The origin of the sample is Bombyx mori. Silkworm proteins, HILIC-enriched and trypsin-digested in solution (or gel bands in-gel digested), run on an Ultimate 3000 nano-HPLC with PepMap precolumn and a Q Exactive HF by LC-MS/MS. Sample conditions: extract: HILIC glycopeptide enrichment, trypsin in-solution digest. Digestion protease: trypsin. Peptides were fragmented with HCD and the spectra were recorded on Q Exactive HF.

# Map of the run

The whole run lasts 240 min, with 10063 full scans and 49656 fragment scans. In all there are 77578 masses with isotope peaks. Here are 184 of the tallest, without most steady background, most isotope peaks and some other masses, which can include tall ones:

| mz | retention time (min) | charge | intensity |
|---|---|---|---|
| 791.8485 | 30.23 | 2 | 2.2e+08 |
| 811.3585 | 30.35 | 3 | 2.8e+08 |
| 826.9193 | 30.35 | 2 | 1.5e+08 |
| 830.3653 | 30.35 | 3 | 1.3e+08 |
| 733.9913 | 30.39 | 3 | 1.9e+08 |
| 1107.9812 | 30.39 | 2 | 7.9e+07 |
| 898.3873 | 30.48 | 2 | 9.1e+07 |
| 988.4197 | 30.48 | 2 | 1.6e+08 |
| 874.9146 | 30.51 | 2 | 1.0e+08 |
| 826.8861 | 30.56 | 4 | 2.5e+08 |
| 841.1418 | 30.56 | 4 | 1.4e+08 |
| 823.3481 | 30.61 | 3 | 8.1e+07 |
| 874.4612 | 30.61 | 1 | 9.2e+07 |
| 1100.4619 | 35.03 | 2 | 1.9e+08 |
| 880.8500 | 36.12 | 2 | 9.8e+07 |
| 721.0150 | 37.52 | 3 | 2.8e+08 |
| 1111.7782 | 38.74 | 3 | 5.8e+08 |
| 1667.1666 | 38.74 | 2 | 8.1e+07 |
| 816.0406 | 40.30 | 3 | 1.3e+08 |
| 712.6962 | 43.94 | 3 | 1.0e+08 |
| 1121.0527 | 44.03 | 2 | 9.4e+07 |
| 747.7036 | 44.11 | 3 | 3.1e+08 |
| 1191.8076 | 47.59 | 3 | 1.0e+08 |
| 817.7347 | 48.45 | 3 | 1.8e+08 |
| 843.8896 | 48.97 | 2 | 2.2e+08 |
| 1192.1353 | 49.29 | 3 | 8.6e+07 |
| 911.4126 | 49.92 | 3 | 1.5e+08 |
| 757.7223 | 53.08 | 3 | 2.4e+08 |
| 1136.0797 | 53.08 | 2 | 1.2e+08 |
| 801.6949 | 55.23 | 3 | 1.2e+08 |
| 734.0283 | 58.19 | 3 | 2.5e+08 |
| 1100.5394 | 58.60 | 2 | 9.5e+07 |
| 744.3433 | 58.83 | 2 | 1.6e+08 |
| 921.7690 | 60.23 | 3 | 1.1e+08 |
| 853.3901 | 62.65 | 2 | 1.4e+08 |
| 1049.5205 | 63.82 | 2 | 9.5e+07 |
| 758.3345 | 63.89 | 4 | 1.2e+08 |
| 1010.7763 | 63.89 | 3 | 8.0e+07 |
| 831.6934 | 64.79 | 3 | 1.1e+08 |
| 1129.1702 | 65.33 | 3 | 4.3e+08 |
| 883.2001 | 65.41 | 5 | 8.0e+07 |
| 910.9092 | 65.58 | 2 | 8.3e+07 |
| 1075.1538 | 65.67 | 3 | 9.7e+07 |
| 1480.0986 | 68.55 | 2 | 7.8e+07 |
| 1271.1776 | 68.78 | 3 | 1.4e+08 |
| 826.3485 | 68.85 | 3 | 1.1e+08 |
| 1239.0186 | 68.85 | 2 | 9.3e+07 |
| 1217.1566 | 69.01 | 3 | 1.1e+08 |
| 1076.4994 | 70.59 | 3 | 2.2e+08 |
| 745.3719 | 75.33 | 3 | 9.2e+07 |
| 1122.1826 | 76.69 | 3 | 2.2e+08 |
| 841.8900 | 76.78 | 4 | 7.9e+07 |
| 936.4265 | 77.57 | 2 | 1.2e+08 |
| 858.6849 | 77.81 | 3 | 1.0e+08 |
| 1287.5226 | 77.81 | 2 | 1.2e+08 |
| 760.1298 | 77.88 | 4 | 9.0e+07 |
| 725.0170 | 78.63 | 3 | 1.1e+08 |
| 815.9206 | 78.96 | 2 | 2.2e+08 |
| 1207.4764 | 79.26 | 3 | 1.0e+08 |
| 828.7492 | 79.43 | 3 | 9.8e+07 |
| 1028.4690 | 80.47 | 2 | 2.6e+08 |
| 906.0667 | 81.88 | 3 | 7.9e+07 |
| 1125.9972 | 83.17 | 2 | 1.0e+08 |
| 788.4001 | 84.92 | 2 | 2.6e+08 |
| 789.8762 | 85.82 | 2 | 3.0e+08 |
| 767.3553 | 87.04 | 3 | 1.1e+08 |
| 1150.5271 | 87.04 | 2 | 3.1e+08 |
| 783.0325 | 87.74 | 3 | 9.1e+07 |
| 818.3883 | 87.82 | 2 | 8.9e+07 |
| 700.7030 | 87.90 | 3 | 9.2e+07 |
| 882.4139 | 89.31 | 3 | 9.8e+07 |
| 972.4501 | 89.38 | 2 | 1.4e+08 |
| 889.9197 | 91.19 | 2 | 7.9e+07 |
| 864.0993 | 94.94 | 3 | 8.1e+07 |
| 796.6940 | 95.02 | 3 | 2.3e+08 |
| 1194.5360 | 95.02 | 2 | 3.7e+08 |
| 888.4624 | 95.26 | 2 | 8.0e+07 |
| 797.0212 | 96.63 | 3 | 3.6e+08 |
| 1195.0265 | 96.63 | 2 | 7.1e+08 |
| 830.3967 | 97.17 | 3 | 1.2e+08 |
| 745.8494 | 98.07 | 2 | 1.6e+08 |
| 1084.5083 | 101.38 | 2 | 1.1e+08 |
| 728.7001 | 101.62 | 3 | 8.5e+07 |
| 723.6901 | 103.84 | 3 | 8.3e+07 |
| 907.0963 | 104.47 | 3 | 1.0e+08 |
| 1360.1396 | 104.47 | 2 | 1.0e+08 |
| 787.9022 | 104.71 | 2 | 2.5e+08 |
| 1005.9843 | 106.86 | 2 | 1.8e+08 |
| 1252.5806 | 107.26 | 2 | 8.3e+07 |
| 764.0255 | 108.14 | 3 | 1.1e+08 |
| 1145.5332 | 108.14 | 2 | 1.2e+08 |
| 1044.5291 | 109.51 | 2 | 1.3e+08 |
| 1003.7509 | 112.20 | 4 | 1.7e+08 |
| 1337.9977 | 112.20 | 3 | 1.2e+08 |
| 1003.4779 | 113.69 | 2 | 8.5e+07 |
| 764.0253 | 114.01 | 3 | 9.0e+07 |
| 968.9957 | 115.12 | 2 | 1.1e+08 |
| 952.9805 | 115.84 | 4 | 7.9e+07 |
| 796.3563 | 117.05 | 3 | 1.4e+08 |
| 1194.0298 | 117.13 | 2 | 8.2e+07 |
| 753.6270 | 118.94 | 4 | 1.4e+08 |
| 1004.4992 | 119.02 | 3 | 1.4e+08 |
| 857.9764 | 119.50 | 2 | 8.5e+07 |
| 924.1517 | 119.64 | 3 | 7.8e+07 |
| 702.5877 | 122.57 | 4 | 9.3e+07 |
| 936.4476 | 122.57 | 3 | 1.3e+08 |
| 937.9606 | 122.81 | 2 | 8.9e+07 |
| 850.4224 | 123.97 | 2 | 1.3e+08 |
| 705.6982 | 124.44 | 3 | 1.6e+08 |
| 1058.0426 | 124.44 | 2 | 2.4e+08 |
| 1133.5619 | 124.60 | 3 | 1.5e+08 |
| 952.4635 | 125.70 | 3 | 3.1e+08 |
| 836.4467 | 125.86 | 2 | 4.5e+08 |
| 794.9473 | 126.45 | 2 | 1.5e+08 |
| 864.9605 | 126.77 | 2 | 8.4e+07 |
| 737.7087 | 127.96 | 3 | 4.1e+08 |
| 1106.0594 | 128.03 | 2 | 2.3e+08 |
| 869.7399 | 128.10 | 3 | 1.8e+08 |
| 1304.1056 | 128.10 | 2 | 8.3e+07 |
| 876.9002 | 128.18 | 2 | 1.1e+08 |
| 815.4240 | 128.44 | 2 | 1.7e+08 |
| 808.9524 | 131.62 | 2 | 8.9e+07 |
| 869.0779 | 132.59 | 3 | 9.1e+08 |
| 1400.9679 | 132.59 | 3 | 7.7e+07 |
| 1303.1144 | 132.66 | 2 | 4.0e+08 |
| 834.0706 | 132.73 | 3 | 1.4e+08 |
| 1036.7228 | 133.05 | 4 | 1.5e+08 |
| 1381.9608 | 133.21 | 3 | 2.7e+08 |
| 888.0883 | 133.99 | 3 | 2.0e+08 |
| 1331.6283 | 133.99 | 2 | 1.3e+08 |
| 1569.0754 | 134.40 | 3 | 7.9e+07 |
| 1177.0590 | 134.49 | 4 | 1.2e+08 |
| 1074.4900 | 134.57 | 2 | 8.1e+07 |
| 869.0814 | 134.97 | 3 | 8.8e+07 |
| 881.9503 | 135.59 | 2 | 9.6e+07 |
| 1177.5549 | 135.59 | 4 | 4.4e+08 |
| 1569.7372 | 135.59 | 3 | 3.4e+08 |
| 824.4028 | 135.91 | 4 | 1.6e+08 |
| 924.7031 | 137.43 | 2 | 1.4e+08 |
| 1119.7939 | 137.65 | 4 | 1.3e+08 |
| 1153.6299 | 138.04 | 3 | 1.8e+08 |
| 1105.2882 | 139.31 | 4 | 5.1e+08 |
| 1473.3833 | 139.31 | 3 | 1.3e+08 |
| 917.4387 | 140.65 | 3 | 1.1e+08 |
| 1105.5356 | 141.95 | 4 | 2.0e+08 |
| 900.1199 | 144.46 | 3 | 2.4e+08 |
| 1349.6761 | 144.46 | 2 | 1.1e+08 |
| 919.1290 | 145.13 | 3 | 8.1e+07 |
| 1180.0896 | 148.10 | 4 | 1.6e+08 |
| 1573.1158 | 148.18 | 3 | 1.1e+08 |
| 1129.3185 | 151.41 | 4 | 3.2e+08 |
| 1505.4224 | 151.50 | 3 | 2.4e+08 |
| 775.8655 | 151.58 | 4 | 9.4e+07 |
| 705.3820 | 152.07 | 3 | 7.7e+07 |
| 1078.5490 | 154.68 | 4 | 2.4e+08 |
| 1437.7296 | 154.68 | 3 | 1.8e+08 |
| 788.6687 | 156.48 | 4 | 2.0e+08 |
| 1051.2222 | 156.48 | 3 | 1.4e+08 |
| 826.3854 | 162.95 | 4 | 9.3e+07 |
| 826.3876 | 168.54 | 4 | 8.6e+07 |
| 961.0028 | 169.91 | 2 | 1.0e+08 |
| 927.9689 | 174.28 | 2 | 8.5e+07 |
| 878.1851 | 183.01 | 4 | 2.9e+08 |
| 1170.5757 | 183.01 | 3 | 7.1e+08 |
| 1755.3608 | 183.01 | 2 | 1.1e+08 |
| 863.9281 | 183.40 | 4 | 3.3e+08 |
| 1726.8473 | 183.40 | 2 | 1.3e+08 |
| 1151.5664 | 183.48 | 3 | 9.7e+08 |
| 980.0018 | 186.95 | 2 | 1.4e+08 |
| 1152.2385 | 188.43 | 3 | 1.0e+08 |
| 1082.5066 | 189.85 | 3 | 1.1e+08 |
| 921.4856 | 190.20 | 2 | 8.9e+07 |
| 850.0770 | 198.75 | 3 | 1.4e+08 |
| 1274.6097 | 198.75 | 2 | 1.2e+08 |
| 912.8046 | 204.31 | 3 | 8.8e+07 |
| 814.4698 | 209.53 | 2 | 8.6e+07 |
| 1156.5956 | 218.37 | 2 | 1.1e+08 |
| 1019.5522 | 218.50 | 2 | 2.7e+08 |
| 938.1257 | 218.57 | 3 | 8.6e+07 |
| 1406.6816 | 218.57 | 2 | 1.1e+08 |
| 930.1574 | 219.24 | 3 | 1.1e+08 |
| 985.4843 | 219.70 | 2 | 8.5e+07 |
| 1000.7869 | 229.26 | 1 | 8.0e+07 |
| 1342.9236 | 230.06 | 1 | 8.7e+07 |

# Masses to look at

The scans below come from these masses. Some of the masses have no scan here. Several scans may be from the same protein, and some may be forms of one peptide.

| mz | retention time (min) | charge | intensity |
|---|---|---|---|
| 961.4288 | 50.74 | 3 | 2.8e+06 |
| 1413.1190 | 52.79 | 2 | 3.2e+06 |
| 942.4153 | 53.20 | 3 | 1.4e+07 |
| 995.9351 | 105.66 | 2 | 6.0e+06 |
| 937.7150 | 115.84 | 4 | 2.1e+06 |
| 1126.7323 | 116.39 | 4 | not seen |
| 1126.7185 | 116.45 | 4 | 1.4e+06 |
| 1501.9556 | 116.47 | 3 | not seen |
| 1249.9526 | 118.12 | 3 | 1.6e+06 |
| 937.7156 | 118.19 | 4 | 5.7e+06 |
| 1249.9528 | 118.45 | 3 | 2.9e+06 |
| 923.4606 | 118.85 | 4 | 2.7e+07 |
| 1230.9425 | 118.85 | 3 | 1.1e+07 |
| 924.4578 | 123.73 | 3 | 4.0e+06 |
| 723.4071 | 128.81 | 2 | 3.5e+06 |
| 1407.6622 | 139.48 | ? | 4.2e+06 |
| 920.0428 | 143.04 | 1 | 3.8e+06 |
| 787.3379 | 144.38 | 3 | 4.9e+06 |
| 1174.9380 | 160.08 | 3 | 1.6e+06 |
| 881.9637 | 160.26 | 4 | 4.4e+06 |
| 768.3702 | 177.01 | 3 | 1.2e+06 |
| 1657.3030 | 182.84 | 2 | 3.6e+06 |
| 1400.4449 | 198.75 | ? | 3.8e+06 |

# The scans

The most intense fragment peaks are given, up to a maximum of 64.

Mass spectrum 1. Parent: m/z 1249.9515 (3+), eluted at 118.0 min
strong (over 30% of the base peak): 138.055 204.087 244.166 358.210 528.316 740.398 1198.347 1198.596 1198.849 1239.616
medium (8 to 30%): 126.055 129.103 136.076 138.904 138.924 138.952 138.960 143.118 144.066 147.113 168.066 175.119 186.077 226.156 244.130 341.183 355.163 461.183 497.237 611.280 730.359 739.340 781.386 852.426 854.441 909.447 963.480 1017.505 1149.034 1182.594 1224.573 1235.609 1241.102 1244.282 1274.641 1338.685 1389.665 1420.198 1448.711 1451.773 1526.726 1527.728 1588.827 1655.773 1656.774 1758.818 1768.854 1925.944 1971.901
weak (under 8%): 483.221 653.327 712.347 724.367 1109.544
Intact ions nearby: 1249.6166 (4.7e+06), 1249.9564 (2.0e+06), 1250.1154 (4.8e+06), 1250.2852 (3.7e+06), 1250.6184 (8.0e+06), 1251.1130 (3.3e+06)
What each peak is:
- Y immonium, 136.076
- a1, 143.118
- y1, 175.119
- internal PEQ, 355.163
- internal PEQQ, 483.221
- internal PEQQQ, 611.280
- b5, 653.327
- internal PEQQQQ, 739.340
- b6, 781.386
- b7, 909.447
- b20++, 1149.034
- y10, 1182.594
- y21-NH3++, 1198.596
- y22++, 1235.609
- y11, 1239.616
- y12, 1338.685
- y26++, 1420.198
- y13, 1451.773
- y14, 1588.827
Best hit: [+57.0215]-LPEQQQQPGSQGQEHETTVHIVGPFYSVQSAQR, very low, 30%

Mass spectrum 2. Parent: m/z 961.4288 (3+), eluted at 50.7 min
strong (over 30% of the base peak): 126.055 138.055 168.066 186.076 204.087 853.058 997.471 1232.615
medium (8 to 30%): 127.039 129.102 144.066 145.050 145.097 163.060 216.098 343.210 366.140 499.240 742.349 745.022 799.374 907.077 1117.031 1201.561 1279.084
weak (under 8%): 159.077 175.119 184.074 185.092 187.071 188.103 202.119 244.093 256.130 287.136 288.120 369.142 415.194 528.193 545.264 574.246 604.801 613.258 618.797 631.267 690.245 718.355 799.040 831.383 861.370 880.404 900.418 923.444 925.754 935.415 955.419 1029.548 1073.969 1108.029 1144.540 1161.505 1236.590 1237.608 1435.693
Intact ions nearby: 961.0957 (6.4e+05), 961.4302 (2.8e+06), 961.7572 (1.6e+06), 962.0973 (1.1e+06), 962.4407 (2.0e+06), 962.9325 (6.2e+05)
What each peak is: none
Best hit: unassigned

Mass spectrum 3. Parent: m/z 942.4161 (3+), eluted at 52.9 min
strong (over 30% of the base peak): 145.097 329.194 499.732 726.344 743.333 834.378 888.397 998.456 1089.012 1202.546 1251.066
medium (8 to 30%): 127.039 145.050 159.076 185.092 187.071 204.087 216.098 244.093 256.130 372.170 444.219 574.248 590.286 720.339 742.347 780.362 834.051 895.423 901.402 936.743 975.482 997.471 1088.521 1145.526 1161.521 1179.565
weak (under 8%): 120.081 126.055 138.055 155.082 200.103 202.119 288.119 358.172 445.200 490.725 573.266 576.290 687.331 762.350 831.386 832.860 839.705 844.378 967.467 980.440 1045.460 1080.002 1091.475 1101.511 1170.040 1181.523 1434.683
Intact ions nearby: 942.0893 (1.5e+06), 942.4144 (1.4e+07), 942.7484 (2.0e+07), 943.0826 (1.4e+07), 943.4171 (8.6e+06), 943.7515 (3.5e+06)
What each peak is:
- b2, 159.076
- a3, 202.119
- b4, 358.172
- b5, 445.200
- b6, 574.248
- b8, 742.347
- b18++, 832.860
- b20-NH3++, 901.402
- prec-NH3+++, 936.743
- b23++, 1045.460
- y14, 1161.521
- b27++, 1181.523
Best hit: SAAQSEPAAASSAPDHDAPGEAASGGATADAS, high, 90%

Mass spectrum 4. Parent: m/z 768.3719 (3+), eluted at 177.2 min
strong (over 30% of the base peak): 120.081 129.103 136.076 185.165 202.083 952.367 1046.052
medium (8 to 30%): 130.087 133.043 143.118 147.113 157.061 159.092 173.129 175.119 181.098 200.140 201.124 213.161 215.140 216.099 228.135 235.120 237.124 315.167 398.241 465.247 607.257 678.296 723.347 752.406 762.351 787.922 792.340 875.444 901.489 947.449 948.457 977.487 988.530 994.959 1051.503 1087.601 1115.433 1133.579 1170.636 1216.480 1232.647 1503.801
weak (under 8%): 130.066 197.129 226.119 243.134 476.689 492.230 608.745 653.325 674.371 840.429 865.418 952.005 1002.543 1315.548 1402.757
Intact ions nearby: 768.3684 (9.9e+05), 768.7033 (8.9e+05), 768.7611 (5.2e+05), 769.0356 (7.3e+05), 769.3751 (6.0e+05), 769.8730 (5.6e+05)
What each peak is:
- F immonium, 120.081
- y1-H2O, 129.103
- y1-NH3, 130.087
- C(cam) immonium, 133.043
- Y immonium, 136.076
- y1, 147.113
- internal VT-CO, 173.129
- internal LV-CO, 185.165
- internal NI-CO, 200.140
- internal VT, 201.124
- b2, 202.083
- internal LV, 213.161
- internal NI, 228.135
- b3, 315.167
- y8++, 476.689
- y4, 492.230
- y5, 607.257
- y10++, 608.745
- y6, 678.296
- y7, 792.340
- b7, 875.444
- y8, 952.367
- b8, 988.530
- y16++, 994.959
- y17++, 1051.503
- b9, 1087.601
- y9, 1115.433
- b10-H2O, 1170.636
- y10, 1216.480
- y11, 1315.548
Best hit: SNIFYHLLVTYC[+57.0215]NADETDK, very high, 99%

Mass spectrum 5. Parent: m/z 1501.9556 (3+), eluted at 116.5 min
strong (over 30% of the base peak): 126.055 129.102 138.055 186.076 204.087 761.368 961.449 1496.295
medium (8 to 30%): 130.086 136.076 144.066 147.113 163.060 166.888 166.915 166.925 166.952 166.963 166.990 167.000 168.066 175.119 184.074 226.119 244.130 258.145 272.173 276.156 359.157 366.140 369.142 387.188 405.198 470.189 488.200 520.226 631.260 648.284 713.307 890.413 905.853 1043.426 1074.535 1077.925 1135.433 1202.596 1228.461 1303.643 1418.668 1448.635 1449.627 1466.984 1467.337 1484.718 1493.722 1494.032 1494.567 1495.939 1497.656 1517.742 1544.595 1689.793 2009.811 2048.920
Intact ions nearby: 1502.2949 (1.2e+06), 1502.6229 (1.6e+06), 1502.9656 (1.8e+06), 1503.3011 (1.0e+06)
What each peak is:
- y1-H2O, 129.102
- y1-NH3, 130.086
- y1, 147.113
- b2-H2O, 226.119
- b2, 244.130
- y2-H2O, 258.145
- y2, 276.156
- b3, 359.157
- y3-H2O, 387.188
- y3, 405.198
- b4-H2O, 470.189
- b4, 488.200
- y4, 520.226
- y5-NH3, 631.260
- y5, 648.284
- b6, 713.307
- y6, 761.368
- y7, 890.413
- b15++, 905.853
- y8, 961.449
- b9, 1043.426
- y9, 1074.535
- b18++, 1077.925
- b19++, 1135.433
- y10, 1202.596
- b21++, 1228.461
- y11, 1303.643
- y12, 1418.668
- prec-H2O+++, 1495.939
- y13, 1517.742
- b13, 1544.595
- y15, 1689.793
- y18, 2048.920
Best hit: KDDEPQTNDENEEHETNEDADTEEGDVDTQIAELQDEEK, very high, 99%

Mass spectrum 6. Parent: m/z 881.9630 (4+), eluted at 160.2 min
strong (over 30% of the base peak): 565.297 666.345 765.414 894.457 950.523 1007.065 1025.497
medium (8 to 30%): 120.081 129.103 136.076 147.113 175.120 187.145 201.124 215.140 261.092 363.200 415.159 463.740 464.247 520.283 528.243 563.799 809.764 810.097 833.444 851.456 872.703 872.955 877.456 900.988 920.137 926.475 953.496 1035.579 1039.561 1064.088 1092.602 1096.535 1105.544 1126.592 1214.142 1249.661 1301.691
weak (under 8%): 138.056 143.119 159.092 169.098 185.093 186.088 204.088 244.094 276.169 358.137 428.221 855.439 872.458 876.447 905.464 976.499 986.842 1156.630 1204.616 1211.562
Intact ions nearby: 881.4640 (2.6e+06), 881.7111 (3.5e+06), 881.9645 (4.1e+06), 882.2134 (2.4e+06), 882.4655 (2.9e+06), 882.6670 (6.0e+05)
What each peak is:
- y1, 175.120
- internal SP, 185.093
- internal GQ, 186.088
- internal LS, 201.124
- internal QD, 244.094
- internal ME, 261.092
- y2, 276.169
- internal GGQD, 358.137
- y3, 363.200
- b8++, 428.221
- b9++, 463.740
- y4, 464.247
- b10++, 520.283
- b11++, 563.799
- y5, 565.297
- y6, 666.345
- y7, 765.414
- b24+++, 809.764
- b24+++ 13C, 810.097
- b25+++, 833.444
- b16++, 851.456
- b8, 855.439
- y8-H2O, 876.447
- y8-H2O 13C, 877.456
- y8, 894.457
- b17++, 900.988
- b27+++, 920.137
- b9, 926.475
- b18++, 950.523
- b29+++, 986.842
- b19++, 1007.065
- y9, 1025.497
- b20++, 1035.579
- b10, 1039.561
- b21++, 1064.088
- b22++, 1092.602
- y10, 1096.535
- b11, 1126.592
- b23++, 1156.630
- y11, 1211.562
- b24++, 1214.142
- b25++, 1249.661
Best hit: TERPVNSAALSPILDHVVLGGGQDAMEVTTTSTR at M+2, very high, 99%

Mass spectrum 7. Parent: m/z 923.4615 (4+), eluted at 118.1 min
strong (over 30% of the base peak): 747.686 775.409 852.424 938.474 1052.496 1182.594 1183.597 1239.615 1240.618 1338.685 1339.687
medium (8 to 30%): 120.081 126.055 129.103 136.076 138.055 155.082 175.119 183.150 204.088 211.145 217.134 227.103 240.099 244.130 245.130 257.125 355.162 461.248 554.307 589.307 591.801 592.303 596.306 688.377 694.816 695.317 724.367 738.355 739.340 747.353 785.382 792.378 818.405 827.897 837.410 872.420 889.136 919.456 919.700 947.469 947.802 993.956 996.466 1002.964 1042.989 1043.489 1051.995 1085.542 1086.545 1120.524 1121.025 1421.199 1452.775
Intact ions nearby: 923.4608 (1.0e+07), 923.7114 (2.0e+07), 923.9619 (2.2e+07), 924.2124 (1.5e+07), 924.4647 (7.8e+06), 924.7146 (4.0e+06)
What each peak is:
- F immonium, 120.081
- Y immonium, 136.076
- internal PG, 155.082
- y1, 175.119
- a2, 183.150
- b2, 211.145
- internal PF-CO, 217.134
- internal PE, 227.103
- internal PF, 245.130
- internal QQ, 257.125
- internal PEQ, 355.162
- y4, 461.248
- y5, 589.307
- y10++, 591.801
- y10++ 13C, 592.303
- b5, 596.306
- y6, 688.377
- b6, 724.367
- internal PEQQQQ, 739.340
- b20+++, 747.353
- y7, 775.409
- b7, 852.424
- y8, 938.474
- b18-NH3++, 993.956
- b19-H2O++, 1042.989
- b19-NH3++, 1043.489
- b19++, 1051.995
- y9, 1085.542
- y9 13C, 1086.545
- b20++, 1120.524
- b20++ 13C, 1121.025
- y10, 1182.594
- y10 13C, 1183.597
- y11, 1239.615
- y11 13C, 1240.618
- y12, 1338.685
- y12 13C, 1339.687
Best hit: LPEQQQQPGSQGQEHETTVHIVGPFYSVQSAQR, very high, 99%

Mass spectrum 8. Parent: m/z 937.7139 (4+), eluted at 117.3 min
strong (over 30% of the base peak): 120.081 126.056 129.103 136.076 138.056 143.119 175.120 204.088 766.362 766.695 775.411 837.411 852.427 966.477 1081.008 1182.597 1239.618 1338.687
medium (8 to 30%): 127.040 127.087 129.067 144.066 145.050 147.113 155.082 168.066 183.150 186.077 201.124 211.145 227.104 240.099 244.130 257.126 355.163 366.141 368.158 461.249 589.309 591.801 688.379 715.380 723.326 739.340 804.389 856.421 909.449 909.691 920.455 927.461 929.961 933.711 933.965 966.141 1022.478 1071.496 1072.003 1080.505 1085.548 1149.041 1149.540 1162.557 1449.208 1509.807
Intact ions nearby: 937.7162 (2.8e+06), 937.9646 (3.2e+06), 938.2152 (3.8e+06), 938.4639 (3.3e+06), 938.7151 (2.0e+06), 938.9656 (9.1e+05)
What each peak is:
- F immonium, 120.081
- Y immonium, 136.076
- y1, 175.120
- a2, 183.150
- b2, 211.145
- internal PEQ, 355.163
- y4, 461.249
- y5, 589.309
- y10++, 591.801
- y6, 688.379
- internal PEQQQQ, 739.340
- b20+++, 766.362
- b20+++ 13C, 766.695
- y7, 775.411
- b7, 852.427
- y8-H2O, 920.455
- y26+++, 966.141
- y26+++ 13C, 966.477
- b19-H2O++, 1071.496
- b19-NH3++, 1072.003
- b19++, 1080.505
- b19++ 13C, 1081.008
- y9, 1085.548
- b20++, 1149.041
- b20++ 13C, 1149.540
- y10, 1182.597
- y11, 1239.618
- y12, 1338.687
Best hit: LPEQQQQPGSQGQEH[+57.0215]ETTVHIVGPFYSVQSAQR, very low, 15%; or LPEQQQQPGSQGQEHETTVH[+57.0215]IVGPFYSVQSAQR, very low, 10%

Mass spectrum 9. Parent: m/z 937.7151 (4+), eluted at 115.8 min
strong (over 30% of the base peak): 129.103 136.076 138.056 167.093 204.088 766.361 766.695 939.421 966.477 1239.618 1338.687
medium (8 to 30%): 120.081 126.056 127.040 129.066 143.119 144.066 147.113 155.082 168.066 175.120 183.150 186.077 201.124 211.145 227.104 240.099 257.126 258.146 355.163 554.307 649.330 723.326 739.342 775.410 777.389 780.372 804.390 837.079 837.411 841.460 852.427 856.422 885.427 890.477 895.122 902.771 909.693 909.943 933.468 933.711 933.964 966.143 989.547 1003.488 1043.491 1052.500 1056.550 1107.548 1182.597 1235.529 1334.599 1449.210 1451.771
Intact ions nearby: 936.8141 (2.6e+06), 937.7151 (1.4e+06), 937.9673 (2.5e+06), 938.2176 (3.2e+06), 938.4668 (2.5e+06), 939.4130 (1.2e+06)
What each peak is:
- F immonium, 120.081
- Y immonium, 136.076
- y1, 175.120
- a2, 183.150
- b2, 211.145
- internal PEQ, 355.163
- internal PEQQQQ, 739.342
- b20+++, 766.361
- b20+++ 13C, 766.695
- y7, 775.410
- b22+++, 837.079
- b22+++ 13C, 837.411
- b7, 852.427
- y26+++, 966.143
- y26+++ 13C, 966.477
- y10, 1182.597
- y11, 1239.618
- y12, 1338.687
- y13, 1451.771
Best hit: LPEQQQQPGSQGQEH[+57.0215]ETTVHIVGPFYSVQSAQR, very low, 15%; or LPEQQQQPGSQGQEHETTVH[+57.0215]IVGPFYSVQSAQR, very low, 15%

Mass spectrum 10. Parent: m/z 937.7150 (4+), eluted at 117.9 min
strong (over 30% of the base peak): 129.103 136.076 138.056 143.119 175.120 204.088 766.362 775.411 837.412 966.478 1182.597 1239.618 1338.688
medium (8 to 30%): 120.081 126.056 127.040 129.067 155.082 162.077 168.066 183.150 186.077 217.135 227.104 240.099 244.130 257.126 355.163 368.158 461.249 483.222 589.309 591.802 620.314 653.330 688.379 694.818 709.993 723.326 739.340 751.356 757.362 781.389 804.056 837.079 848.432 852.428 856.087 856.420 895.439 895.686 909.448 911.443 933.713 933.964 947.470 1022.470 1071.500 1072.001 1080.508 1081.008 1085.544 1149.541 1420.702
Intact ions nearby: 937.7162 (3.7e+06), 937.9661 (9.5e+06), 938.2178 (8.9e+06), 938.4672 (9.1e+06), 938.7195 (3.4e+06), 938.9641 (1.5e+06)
What each peak is:
- F immonium, 120.081
- Y immonium, 136.076
- a1, 143.119
- internal PG, 155.082
- y1, 175.120
- internal PE, 227.104
- internal QQ, 257.126
- internal PEQ, 355.163
- internal HET, 368.158
- y4, 461.249
- internal PEQQ, 483.222
- y5, 589.309
- y10++, 591.802
- y11++, 620.314
- b5, 653.330
- y6, 688.379
- internal PEQQQQ, 739.340
- b20+++, 766.362
- y7, 775.411
- b6, 781.389
- b21+++, 804.056
- b22+++, 837.079
- b22+++ 13C, 837.412
- b23+++, 856.087
- b23+++ 13C, 856.420
- b7, 909.448
- b19-H2O++, 1071.500
- b19-NH3++, 1072.001
- b19++, 1080.508
- b19++ 13C, 1081.008
- y9, 1085.544
- y10, 1182.597
- y11, 1239.618
- y12, 1338.688
Best hit: [+57.0215]-LPEQQQQPGSQGQEHETTVHIVGPFYSVQSAQR, very low, 35%

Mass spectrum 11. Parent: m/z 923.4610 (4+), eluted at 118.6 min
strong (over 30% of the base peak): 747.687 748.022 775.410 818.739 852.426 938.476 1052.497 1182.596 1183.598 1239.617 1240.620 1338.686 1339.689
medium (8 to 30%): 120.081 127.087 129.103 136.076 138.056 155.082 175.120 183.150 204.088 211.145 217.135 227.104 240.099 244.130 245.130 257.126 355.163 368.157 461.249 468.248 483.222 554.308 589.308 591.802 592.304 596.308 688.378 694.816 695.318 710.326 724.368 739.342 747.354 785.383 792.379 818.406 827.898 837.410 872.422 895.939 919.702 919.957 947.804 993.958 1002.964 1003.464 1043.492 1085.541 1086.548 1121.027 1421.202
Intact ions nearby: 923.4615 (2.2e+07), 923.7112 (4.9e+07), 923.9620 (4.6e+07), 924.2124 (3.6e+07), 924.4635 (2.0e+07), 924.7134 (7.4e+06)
Same precursor as scan 7. Recurring here: scan 7's y6, y7, y8, y9, y10, y10++, y11 and y12.
What each peak is:
- F immonium, 120.081
- Y immonium, 136.076
- y1, 175.120
- a2, 183.150
- b2, 211.145
- internal PEQ, 355.163
- internal HET, 368.157
- y4, 461.249
- b4, 468.248
- internal PEQQ, 483.222
- y5, 589.308
- y10++, 591.802
- y10++ 13C, 592.304
- b5, 596.308
- y6, 688.378
- b6, 724.368
- internal PEQQQQ, 739.342
- b20+++, 747.354
- y7, 775.410
- b7, 852.426
- y8, 938.476
- b19-NH3++, 1043.492
- y9, 1085.541
- y9 13C, 1086.548
- y10, 1182.596
- y10 13C, 1183.598
- y11, 1239.617
- y11 13C, 1240.620
- y12, 1338.686
Best hit: LPEQQQQPGSQGQEHETTVHIVGPFYSVQSAQR, very high, 99%

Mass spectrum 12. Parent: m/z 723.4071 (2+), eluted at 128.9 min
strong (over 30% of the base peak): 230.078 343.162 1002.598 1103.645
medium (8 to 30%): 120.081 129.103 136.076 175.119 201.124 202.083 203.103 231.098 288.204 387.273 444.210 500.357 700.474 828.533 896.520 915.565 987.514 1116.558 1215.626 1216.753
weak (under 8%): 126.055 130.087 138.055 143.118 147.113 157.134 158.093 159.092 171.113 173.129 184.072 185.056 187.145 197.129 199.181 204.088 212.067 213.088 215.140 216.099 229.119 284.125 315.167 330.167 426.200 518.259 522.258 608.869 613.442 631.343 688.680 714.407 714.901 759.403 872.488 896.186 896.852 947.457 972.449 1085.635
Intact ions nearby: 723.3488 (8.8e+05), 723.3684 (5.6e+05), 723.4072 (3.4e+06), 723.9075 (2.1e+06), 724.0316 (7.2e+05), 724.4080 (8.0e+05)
What each peak is:
- y1-NH3, 158.093
- internal SL-CO, 173.129
- y1, 175.119
- internal IT-CO, 187.145
- internal IT-H2O, 197.129
- internal SL, 201.124
- a2, 202.083
- b2-H2O, 212.067
- internal IT, 215.140
- internal SQ, 216.099
- internal DI, 229.119
- b2, 230.078
- y2, 288.204
- a3, 315.167
- internal DIT, 330.167
- b3, 343.162
- y3, 387.273
- b4-H2O, 426.200
- b4, 444.210
- y4, 500.357
- y11++, 608.869
- y5, 613.442
- y6, 700.474
- y7, 828.533
- y8, 915.565
- y9, 1002.598
- y10-H2O, 1085.635
- y10, 1103.645
Best hit: NDITSSQSLLVIR, very high, 99%

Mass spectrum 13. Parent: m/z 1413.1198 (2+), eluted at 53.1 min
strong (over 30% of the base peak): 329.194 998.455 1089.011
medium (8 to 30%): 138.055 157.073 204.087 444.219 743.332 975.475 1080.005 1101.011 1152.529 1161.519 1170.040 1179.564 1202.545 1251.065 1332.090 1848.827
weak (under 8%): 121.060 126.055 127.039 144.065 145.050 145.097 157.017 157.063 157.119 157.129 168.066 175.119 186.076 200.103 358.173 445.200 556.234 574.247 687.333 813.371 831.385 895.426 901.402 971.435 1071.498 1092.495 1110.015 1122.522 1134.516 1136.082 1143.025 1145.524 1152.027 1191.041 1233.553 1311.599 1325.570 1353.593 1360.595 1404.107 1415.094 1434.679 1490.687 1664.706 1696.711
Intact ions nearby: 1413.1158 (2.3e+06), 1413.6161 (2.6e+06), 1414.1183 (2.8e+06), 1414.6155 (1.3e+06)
Same neutral mass as scan 3, at another charge and at about the same time. Shared peaks include scan 3's b4, b5, b6 and y14.
What each peak is:
- b4, 358.173
- b5, 445.200
- b6-H2O, 556.234
- b6, 574.247
- b9, 813.371
- b20-NH3++, 901.402
- b11, 971.435
- y14, 1161.519
- y30-NH3++, 1325.570
- b31++, 1360.595
- prec-H2O++, 1404.107
- b18, 1664.706
- y19, 1696.711
Best hit: SAAQSEPAAASSAPDHDAPGEAASGGATADAS, high, 90%

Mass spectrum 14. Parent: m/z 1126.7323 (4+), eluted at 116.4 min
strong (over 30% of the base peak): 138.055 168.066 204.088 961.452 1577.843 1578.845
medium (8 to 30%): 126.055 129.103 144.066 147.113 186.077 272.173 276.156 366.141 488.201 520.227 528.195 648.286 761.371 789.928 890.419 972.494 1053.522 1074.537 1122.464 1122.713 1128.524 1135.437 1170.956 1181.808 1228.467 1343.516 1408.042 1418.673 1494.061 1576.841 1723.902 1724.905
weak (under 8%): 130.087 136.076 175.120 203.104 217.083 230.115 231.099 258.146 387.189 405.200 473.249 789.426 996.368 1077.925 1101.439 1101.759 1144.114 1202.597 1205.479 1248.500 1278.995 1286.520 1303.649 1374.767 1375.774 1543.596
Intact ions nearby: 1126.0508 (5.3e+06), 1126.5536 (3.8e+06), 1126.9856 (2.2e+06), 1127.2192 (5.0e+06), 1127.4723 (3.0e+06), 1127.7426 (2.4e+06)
Same neutral mass as scan 5, at another charge and at about the same time. Shared peaks include that scan's y5, y6, y7, y8, y9, y10, y11 and y12.
What each peak is:
- y1-H2O, 129.103
- y1-NH3, 130.087
- y1, 147.113
- y3++, 203.104
- y2-H2O, 258.146
- y2, 276.156
- y3-H2O, 387.189
- y3, 405.200
- b4, 488.201
- y4, 520.227
- y5, 648.286
- y6, 761.371
- y7, 890.419
- y8, 961.452
- b26+++, 996.368
- y9, 1074.537
- b18++, 1077.925
- prec-NH3++++, 1122.464
- prec-NH3++++ 13C, 1122.713
- b19++, 1135.437
- b30+++, 1144.114
- b20++, 1170.956
- b31+++, 1181.808
- y10, 1202.597
- b32+++, 1205.479
- b21++, 1228.467
- b33+++, 1248.500
- b22++, 1278.995
- b11, 1286.520
- y11, 1303.649
- b23++, 1343.516
- b24++, 1408.042
- y12, 1418.673
- b26++, 1494.061
- b27++, 1543.596
Best hit: KDDEPQTNDENEEHETNEDADTEEGDVDTQIAELQDEEK, very high, 99%

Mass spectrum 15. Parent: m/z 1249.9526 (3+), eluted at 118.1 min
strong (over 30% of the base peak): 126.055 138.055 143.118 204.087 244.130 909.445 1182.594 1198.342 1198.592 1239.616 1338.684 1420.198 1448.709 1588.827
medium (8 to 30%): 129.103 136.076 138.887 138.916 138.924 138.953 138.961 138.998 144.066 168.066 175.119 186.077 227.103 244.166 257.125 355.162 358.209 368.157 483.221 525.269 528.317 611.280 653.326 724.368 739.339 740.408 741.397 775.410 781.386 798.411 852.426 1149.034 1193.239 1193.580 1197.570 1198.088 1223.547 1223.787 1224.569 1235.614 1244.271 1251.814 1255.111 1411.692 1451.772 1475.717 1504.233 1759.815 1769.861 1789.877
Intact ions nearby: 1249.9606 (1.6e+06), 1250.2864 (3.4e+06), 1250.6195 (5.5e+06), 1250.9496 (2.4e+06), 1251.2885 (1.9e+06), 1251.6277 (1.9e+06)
What each peak is:
- Y immonium, 136.076
- a1, 143.118
- y1, 175.119
- internal PE, 227.103
- internal QQ, 257.125
- internal PEQ, 355.162
- internal HET, 368.157
- internal PEQQ, 483.221
- b4, 525.269
- internal PEQQQ, 611.280
- b5, 653.326
- internal PEQQQQ, 739.339
- y7, 775.410
- b6, 781.386
- b7, 909.445
- b20++, 1149.034
- y10, 1182.594
- y32+++, 1193.239
- y32+++ 13C, 1193.580
- y21-H2O++, 1198.088
- y21-NH3++, 1198.592
- y22++, 1235.614
- y11, 1239.616
- prec-NH3+++, 1244.271
- b22++, 1255.111
- y12, 1338.684
- y26-NH3++, 1411.692
- y26++, 1420.198
- y13, 1451.772
- y27-NH3++, 1475.717
- y14, 1588.827
Best hit: [+57.0215]-LPEQQQQPGSQGQEHETTVHIVGPFYSVQSAQR, very low, 30%

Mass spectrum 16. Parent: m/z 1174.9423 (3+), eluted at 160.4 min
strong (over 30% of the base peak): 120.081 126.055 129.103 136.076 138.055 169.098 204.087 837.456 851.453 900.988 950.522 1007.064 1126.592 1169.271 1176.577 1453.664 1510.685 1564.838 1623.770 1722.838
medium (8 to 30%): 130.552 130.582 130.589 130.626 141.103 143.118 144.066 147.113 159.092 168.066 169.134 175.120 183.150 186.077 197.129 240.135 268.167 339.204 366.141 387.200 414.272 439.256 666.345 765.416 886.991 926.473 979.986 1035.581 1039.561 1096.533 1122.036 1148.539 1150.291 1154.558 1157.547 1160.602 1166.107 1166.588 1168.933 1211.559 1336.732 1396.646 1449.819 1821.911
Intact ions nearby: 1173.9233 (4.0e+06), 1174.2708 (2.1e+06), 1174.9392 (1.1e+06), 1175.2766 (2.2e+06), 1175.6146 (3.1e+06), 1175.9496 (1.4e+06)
What each peak is:
- internal PV-CO, 169.134
- y1, 175.120
- internal PV, 197.129
- b3, 387.200
- internal PILD, 439.256
- y6, 666.345
- y7, 765.416
- b16++, 851.453
- b17++, 900.988
- b9, 926.473
- b18++, 950.522
- y19++, 979.986
- b19++, 1007.064
- b20++, 1035.581
- b10, 1039.561
- y10, 1096.533
- b11, 1126.592
- prec-H2O+++, 1168.933
- prec-NH3+++, 1169.271
- y11, 1211.559
- b13, 1336.732
- y13, 1396.646
- b14, 1449.819
- y14, 1453.664
- y15, 1510.685
- b15, 1564.838
- y16, 1623.770
- y17, 1722.838
- y18, 1821.911
Best hit: TERPVNSAALSPILDHVVLGGGQDAMEVTTTSTR, very high, 99%

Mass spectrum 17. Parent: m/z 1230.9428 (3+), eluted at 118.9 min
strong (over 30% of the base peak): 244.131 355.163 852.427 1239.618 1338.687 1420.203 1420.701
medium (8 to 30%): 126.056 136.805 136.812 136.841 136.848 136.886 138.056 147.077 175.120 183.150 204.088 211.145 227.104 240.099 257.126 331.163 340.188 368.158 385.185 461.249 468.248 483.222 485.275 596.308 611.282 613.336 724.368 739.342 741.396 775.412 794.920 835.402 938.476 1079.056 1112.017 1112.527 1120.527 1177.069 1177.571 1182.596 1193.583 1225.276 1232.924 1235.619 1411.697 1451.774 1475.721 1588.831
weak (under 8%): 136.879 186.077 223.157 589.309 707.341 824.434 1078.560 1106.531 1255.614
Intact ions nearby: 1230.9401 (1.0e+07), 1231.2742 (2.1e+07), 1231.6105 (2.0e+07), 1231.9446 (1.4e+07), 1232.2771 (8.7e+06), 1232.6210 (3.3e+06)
Same neutral mass as scan 11, in a different charge state and at about the same time. The peaks in common include that scan's y1, y4, y5, y7, y8, y10, y11 and y12.
What each peak is:
- y1, 175.120
- a2, 183.150
- b2, 211.145
- internal PE, 227.104
- internal QQ, 257.126
- b3, 340.188
- internal PEQ, 355.163
- internal HET, 368.158
- internal QQQ, 385.185
- y4, 461.249
- b4, 468.248
- internal PEQQ, 483.222
- y5, 589.309
- b5, 596.308
- internal PEQQQ, 611.282
- b6-NH3, 707.341
- b6, 724.368
- internal PEQQQQ, 739.342
- y7, 775.412
- y14++, 794.920
- a7, 824.434
- b7-NH3, 835.402
- b7, 852.427
- y8, 938.476
- y19++, 1078.560
- y19++ 13C, 1079.056
- b20-NH3++, 1112.017
- b20-NH3++ 13C, 1112.527
- b20++, 1120.527
- b21++, 1177.069
- b21++ 13C, 1177.571
- y10, 1182.596
- prec-NH3+++, 1225.276
- y22++, 1235.619
- y11, 1239.618
- y12, 1338.687
- y26-NH3++, 1411.697
- y26++, 1420.203
- y26++ 13C, 1420.701
- y13, 1451.774
- y27-NH3++, 1475.721
- y14, 1588.831
Best hit: LPEQQQQPGSQGQEHETTVHIVGPFYSVQSAQR, very high, 99%

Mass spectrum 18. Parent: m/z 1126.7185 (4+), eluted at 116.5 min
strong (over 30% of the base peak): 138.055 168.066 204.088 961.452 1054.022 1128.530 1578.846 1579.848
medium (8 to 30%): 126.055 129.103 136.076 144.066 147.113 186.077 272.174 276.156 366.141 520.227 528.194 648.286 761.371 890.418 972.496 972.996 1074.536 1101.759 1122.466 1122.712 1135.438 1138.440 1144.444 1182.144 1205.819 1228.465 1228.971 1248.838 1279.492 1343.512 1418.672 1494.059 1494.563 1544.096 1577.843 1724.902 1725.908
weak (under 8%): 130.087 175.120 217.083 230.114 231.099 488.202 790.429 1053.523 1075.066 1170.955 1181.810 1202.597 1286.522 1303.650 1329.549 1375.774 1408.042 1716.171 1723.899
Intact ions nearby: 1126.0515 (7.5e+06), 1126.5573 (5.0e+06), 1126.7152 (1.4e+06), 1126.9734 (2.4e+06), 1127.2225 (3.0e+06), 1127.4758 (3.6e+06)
Same neutral mass as scan 5, at another charge and at about the same time. Recurring here: scan 5's y5, y6, y7, y8, y9, y10, y11 and y12.
What each peak is:
- y1-H2O, 129.103
- y1-NH3, 130.087
- y1, 147.113
- y2, 276.156
- b4, 488.202
- y4, 520.227
- y5, 648.286
- y6, 761.371
- y7, 890.418
- y8, 961.452
- y9, 1074.536
- prec-NH3++++, 1122.466
- prec-NH3++++ 13C, 1122.712
- b19++, 1135.438
- b20++, 1170.955
- b31+++, 1181.810
- b31+++ 13C, 1182.144
- y10, 1202.597
- b21++, 1228.465
- b21++ 13C, 1228.971
- b11, 1286.522
- y11, 1303.650
- b23++, 1343.512
- b24++, 1408.042
- y12, 1418.672
- b26++, 1494.059
- b26++ 13C, 1494.563
Best hit: KDDEPQTNDENEEHETNEDADTEEGDVDTQIAELQDEEK, very high, 99%

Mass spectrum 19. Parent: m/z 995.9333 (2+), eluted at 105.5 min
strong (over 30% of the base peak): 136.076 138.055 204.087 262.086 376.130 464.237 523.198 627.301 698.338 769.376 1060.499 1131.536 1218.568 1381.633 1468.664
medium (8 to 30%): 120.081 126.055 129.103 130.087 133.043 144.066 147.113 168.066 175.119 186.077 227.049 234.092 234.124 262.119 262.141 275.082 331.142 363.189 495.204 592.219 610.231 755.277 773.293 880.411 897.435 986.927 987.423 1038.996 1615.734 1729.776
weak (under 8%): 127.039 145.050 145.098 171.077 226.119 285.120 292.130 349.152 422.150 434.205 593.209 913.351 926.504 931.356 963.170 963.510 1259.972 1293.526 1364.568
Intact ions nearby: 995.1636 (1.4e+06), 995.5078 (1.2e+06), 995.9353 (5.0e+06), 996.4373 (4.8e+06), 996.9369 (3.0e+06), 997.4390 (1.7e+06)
What each peak is:
- F immonium, 120.081
- y1-H2O, 129.103
- y1-NH3, 130.087
- C(cam) immonium, 133.043
- Y immonium, 136.076
- y1, 147.113
- a2, 234.092
- internal NF-CO, 234.124
- b2, 262.086
- internal NF, 262.119
- y2, 262.141
- internal C[+57.0215]N, 275.082
- internal YQ, 292.130
- internal NFS-H2O, 331.142
- internal NFS, 349.152
- y3, 363.189
- b3, 376.130
- internal C[+57.0215]NF, 422.150
- internal AYQA, 434.205
- y4, 464.237
- a4, 495.204
- b4, 523.198
- b5-H2O, 592.219
- b5-NH3, 593.209
- b5, 610.231
- y5, 627.301
- y6, 698.338
- b6-H2O, 755.277
- y7, 769.376
- b6, 773.293
- y8-NH3, 880.411
- y8, 897.435
- b8-H2O, 913.351
- prec-H2O++, 986.927
- prec-NH3++, 987.423
- y9, 1060.499
- y10, 1131.536
- y11, 1218.568
- b11, 1293.526
- b12, 1364.568
- y12, 1381.633
- y13, 1468.664
- y14, 1615.734
- y15, 1729.776
Best hit: TC[+57.0215]NFSYSAYQAAYTTDK, very high, 99%

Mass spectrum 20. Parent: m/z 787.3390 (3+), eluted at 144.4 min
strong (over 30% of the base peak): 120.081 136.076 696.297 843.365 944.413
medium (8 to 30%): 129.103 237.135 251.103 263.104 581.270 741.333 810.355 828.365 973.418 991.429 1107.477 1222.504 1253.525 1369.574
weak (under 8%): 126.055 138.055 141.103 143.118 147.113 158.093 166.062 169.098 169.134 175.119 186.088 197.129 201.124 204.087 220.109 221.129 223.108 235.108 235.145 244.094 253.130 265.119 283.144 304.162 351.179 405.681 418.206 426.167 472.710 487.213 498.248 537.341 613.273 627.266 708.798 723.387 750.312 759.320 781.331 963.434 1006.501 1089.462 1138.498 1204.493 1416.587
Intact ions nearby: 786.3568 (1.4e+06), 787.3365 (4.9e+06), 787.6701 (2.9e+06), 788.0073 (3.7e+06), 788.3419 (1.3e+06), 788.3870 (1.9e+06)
What each peak is:
- F immonium, 120.081
- Y immonium, 136.076
- internal SY-CO, 223.108
- internal FD-CO, 235.108
- b2, 237.135
- internal DQ, 244.094
- internal SY, 251.103
- internal FD, 263.104
- internal YT, 265.119
- y2, 304.162
- b3, 351.179
- b7-H2O++, 405.681
- y3, 418.206
- internal YFD, 426.167
- y7++, 472.710
- b8-H2O++, 487.213
- b4, 498.248
- y4, 581.270
- b5, 613.273
- b10++, 627.266
- y5, 696.297
- b11++, 708.798
- b6, 741.333
- b12-H2O++, 750.312
- b12++, 759.320
- prec-H2O+++, 781.331
- b7-H2O, 810.355
- b7, 828.365
- y6, 843.365
- y7, 944.413
- a8, 963.434
- b8-H2O, 973.418
- b8, 991.429
- y8-H2O, 1089.462
- y8, 1107.477
- b9, 1138.498
- y9-H2O, 1204.493
- y9, 1222.504
- b10, 1253.525
- y10, 1369.574
- b11, 1416.587
Best hit: VHNFDQSYFDYTFDYNRE, very high, 99%

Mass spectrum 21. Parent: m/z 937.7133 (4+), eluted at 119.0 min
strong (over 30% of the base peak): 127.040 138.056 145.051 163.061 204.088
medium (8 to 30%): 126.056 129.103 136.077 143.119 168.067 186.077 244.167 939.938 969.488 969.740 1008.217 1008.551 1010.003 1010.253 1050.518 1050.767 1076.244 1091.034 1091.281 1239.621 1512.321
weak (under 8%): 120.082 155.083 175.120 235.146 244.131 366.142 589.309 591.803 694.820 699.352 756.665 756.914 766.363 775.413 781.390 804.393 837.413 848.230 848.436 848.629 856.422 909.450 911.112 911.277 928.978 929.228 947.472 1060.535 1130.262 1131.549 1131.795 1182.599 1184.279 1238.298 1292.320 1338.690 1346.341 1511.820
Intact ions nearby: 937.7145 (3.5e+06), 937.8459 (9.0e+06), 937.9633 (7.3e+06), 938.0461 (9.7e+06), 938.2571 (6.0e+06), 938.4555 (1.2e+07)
What each peak is:
- F immonium, 120.082
- Y immonium, 136.077
- a1, 143.119
- y1, 175.120
- y5, 589.309
- y10++, 591.803
- b20+++, 766.363
- y7, 775.413
- b6, 781.390
- b7, 909.450
- y10, 1182.599
- y11, 1239.621
- y12, 1338.690
Best hit: [+57.0215]-LPEQQQQPGSQGQEHETTVHIVGPFYSVQSAQR, very low, 35%

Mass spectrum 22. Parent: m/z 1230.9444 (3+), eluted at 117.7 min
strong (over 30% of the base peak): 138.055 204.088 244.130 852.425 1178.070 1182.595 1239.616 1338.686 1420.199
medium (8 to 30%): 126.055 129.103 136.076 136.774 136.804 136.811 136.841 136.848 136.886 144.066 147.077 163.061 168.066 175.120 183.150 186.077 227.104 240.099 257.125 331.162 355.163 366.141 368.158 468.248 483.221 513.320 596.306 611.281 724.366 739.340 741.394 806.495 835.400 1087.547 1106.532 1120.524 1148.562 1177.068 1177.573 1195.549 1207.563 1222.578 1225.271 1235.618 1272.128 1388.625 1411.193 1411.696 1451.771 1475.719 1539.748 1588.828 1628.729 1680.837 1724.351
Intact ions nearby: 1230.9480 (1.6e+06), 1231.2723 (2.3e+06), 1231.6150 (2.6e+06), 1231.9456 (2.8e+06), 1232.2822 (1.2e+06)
Same neutral mass as scan 11, at another charge. Recurring here: scan 11's b4, b5, b6, b7, y1, y10, y11 and y12.
What each peak is:
- Y immonium, 136.076
- y1, 175.120
- a2, 183.150
- internal PE, 227.104
- internal QQ, 257.125
- internal PEQ, 355.163
- internal HET, 368.158
- b4, 468.248
- internal PEQQ, 483.221
- b5, 596.306
- internal PEQQQ, 611.281
- b6, 724.366
- internal PEQQQQ, 739.340
- b7-NH3, 835.400
- b7, 852.425
- b20++, 1120.524
- b21++, 1177.068
- b21++ 13C, 1177.573
- b21++ 13C2, 1178.070
- y10, 1182.595
- prec-NH3+++, 1225.271
- y22++, 1235.618
- y11, 1239.616
- y12, 1338.686
- y26-H2O++, 1411.193
- y26-NH3++, 1411.696
- y26++, 1420.199
- y13, 1451.771
- y27-NH3++, 1475.719
- y28-NH3++, 1539.748
- y14, 1588.828
Best hit: LPEQQQQPGSQGQEHETTVHIVGPFYSVQSAQR, high, 90%

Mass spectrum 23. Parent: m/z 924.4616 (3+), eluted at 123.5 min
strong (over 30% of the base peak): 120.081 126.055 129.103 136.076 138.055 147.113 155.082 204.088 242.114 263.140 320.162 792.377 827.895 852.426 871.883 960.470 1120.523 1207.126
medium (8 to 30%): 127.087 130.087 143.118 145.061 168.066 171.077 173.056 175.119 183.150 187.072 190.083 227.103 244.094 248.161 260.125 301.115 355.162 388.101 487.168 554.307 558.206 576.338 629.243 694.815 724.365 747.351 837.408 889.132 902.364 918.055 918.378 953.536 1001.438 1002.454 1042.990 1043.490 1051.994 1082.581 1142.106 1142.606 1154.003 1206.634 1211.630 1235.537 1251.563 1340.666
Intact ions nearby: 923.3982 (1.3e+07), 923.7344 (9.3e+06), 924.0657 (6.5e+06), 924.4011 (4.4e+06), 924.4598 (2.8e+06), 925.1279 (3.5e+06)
Compared with scan 17, this peptide measures about 919.44 Da lighter. Shared peaks include that scan's b6, b7 and b20++. Moved by the same mass, divided by the ion's charge: scan 17's y26++ to 960.470 (y18++ here).
What each peak is:
- F immonium, 120.081
- a2, 183.150
- internal PGS, 242.114
- y2, 263.140
- y3, 320.162
- internal PEQ, 355.162
- b6, 724.365
- b7, 852.426
- y18++, 960.470
- b18++, 1002.454
- b19-H2O++, 1042.990
- b19-NH3++, 1043.490
- b19++, 1051.994
- b20++, 1120.523
Best hit: LPEQQQQPGSQGQEHETTVHIVGPF, high, 85%

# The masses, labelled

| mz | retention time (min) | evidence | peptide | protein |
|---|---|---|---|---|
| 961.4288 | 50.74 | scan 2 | unknown | - |
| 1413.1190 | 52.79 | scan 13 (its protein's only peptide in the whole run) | SAAQSEPAAASSAPDHDAPGEAASGGATADAS | Protein kinase domain-containing protein (A0A8R2M3F5) (rests on one peptide) |
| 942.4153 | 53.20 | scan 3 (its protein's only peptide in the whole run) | SAAQSEPAAASSAPDHDAPGEAASGGATADAS | Protein kinase domain-containing protein (A0A8R2M3F5) (rests on one peptide) |
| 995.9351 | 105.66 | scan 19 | TC[+57.0215]NFSYSAYQAAYTTDK | Eukaryotic translation initiation factor 3 subunit I (Q1HPW4) |
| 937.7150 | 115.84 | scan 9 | LPEQQQQPGSQGQEH[+57.0215]ETTVHIVGPFYSVQSAQR (only a guess) | RRM domain-containing protein (A0A8R2HN38), if the peptide is right |
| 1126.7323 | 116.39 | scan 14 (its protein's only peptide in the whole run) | KDDEPQTNDENEEHETNEDADTEEGDVDTQIAELQDEEK | Putative rRNA methyltransferase (A0A8R1WN70) (rests on one peptide) |
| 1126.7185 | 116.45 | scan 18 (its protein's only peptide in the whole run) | KDDEPQTNDENEEHETNEDADTEEGDVDTQIAELQDEEK | Putative rRNA methyltransferase (A0A8R1WN70) (rests on one peptide) |
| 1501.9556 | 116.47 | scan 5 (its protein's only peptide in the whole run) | KDDEPQTNDENEEHETNEDADTEEGDVDTQIAELQDEEK | Putative rRNA methyltransferase (A0A8R1WN70) (rests on one peptide) |
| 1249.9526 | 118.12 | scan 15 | [+57.0215]-LPEQQQQPGSQGQEHETTVHIVGPFYSVQSAQR (only a guess) | RRM domain-containing protein (A0A8R2HN38), if the peptide is right |
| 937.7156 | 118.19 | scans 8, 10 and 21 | [+57.0215]-LPEQQQQPGSQGQEHETTVHIVGPFYSVQSAQR (only a guess) | RRM domain-containing protein (A0A8R2HN38), if the peptide is right |
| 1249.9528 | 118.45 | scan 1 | [+57.0215]-LPEQQQQPGSQGQEHETTVHIVGPFYSVQSAQR (only a guess) | RRM domain-containing protein (A0A8R2HN38), if the peptide is right |
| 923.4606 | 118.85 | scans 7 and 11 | LPEQQQQPGSQGQEHETTVHIVGPFYSVQSAQR | RRM domain-containing protein (A0A8R2HN38) |
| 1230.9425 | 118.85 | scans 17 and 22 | LPEQQQQPGSQGQEHETTVHIVGPFYSVQSAQR | RRM domain-containing protein (A0A8R2HN38) |
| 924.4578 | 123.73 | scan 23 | LPEQQQQPGSQGQEHETTVHIVGPF | RRM domain-containing protein (A0A8R2HN38) |
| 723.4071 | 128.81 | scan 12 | NDITSSQSLLVIR | Leucine-rich PPR motif-containing protein, mitochondrial (A0A8R2AKA1) |
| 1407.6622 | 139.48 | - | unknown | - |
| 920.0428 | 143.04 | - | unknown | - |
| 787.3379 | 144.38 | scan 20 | VHNFDQSYFDYTFDYNRE | Eukaryotic translation initiation factor 3 subunit I (Q1HPW4) |
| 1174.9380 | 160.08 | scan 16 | TERPVNSAALSPILDHVVLGGGQDAMEVTTTSTR | Eukaryotic translation initiation factor 3 subunit I (Q1HPW4) |
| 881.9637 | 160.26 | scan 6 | TERPVNSAALSPILDHVVLGGGQDAMEVTTTSTR at M+2 | Eukaryotic translation initiation factor 3 subunit I (Q1HPW4) |
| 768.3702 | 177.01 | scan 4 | SNIFYHLLVTYC[+57.0215]NADETDK | Leucine-rich PPR motif-containing protein, mitochondrial (A0A8R2AKA1) |
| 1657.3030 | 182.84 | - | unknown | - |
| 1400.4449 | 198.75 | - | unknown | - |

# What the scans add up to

- Scans 4 and 12: 2 peptides of Leucine-rich PPR motif-containing protein, mitochondrial (A0A8R2AKA1). These scans cover residues 93-105 and 950-968 of its 1309 residues.
- Scans 6, 16, 19 and 20: 3 peptides of Eukaryotic translation initiation factor 3 subunit I (Q1HPW4). These scans cover residues 98-114, 229-262 and 312-329 of its 329 residues.
- Scans 7, 11, 17, 22 and 23: 2 peptides of RRM domain-containing protein (A0A8R2HN38). These scans cover residues 558-590 of its 615 residues. Scans 1, 8, 9, 10, 15 and 21 may belong here too.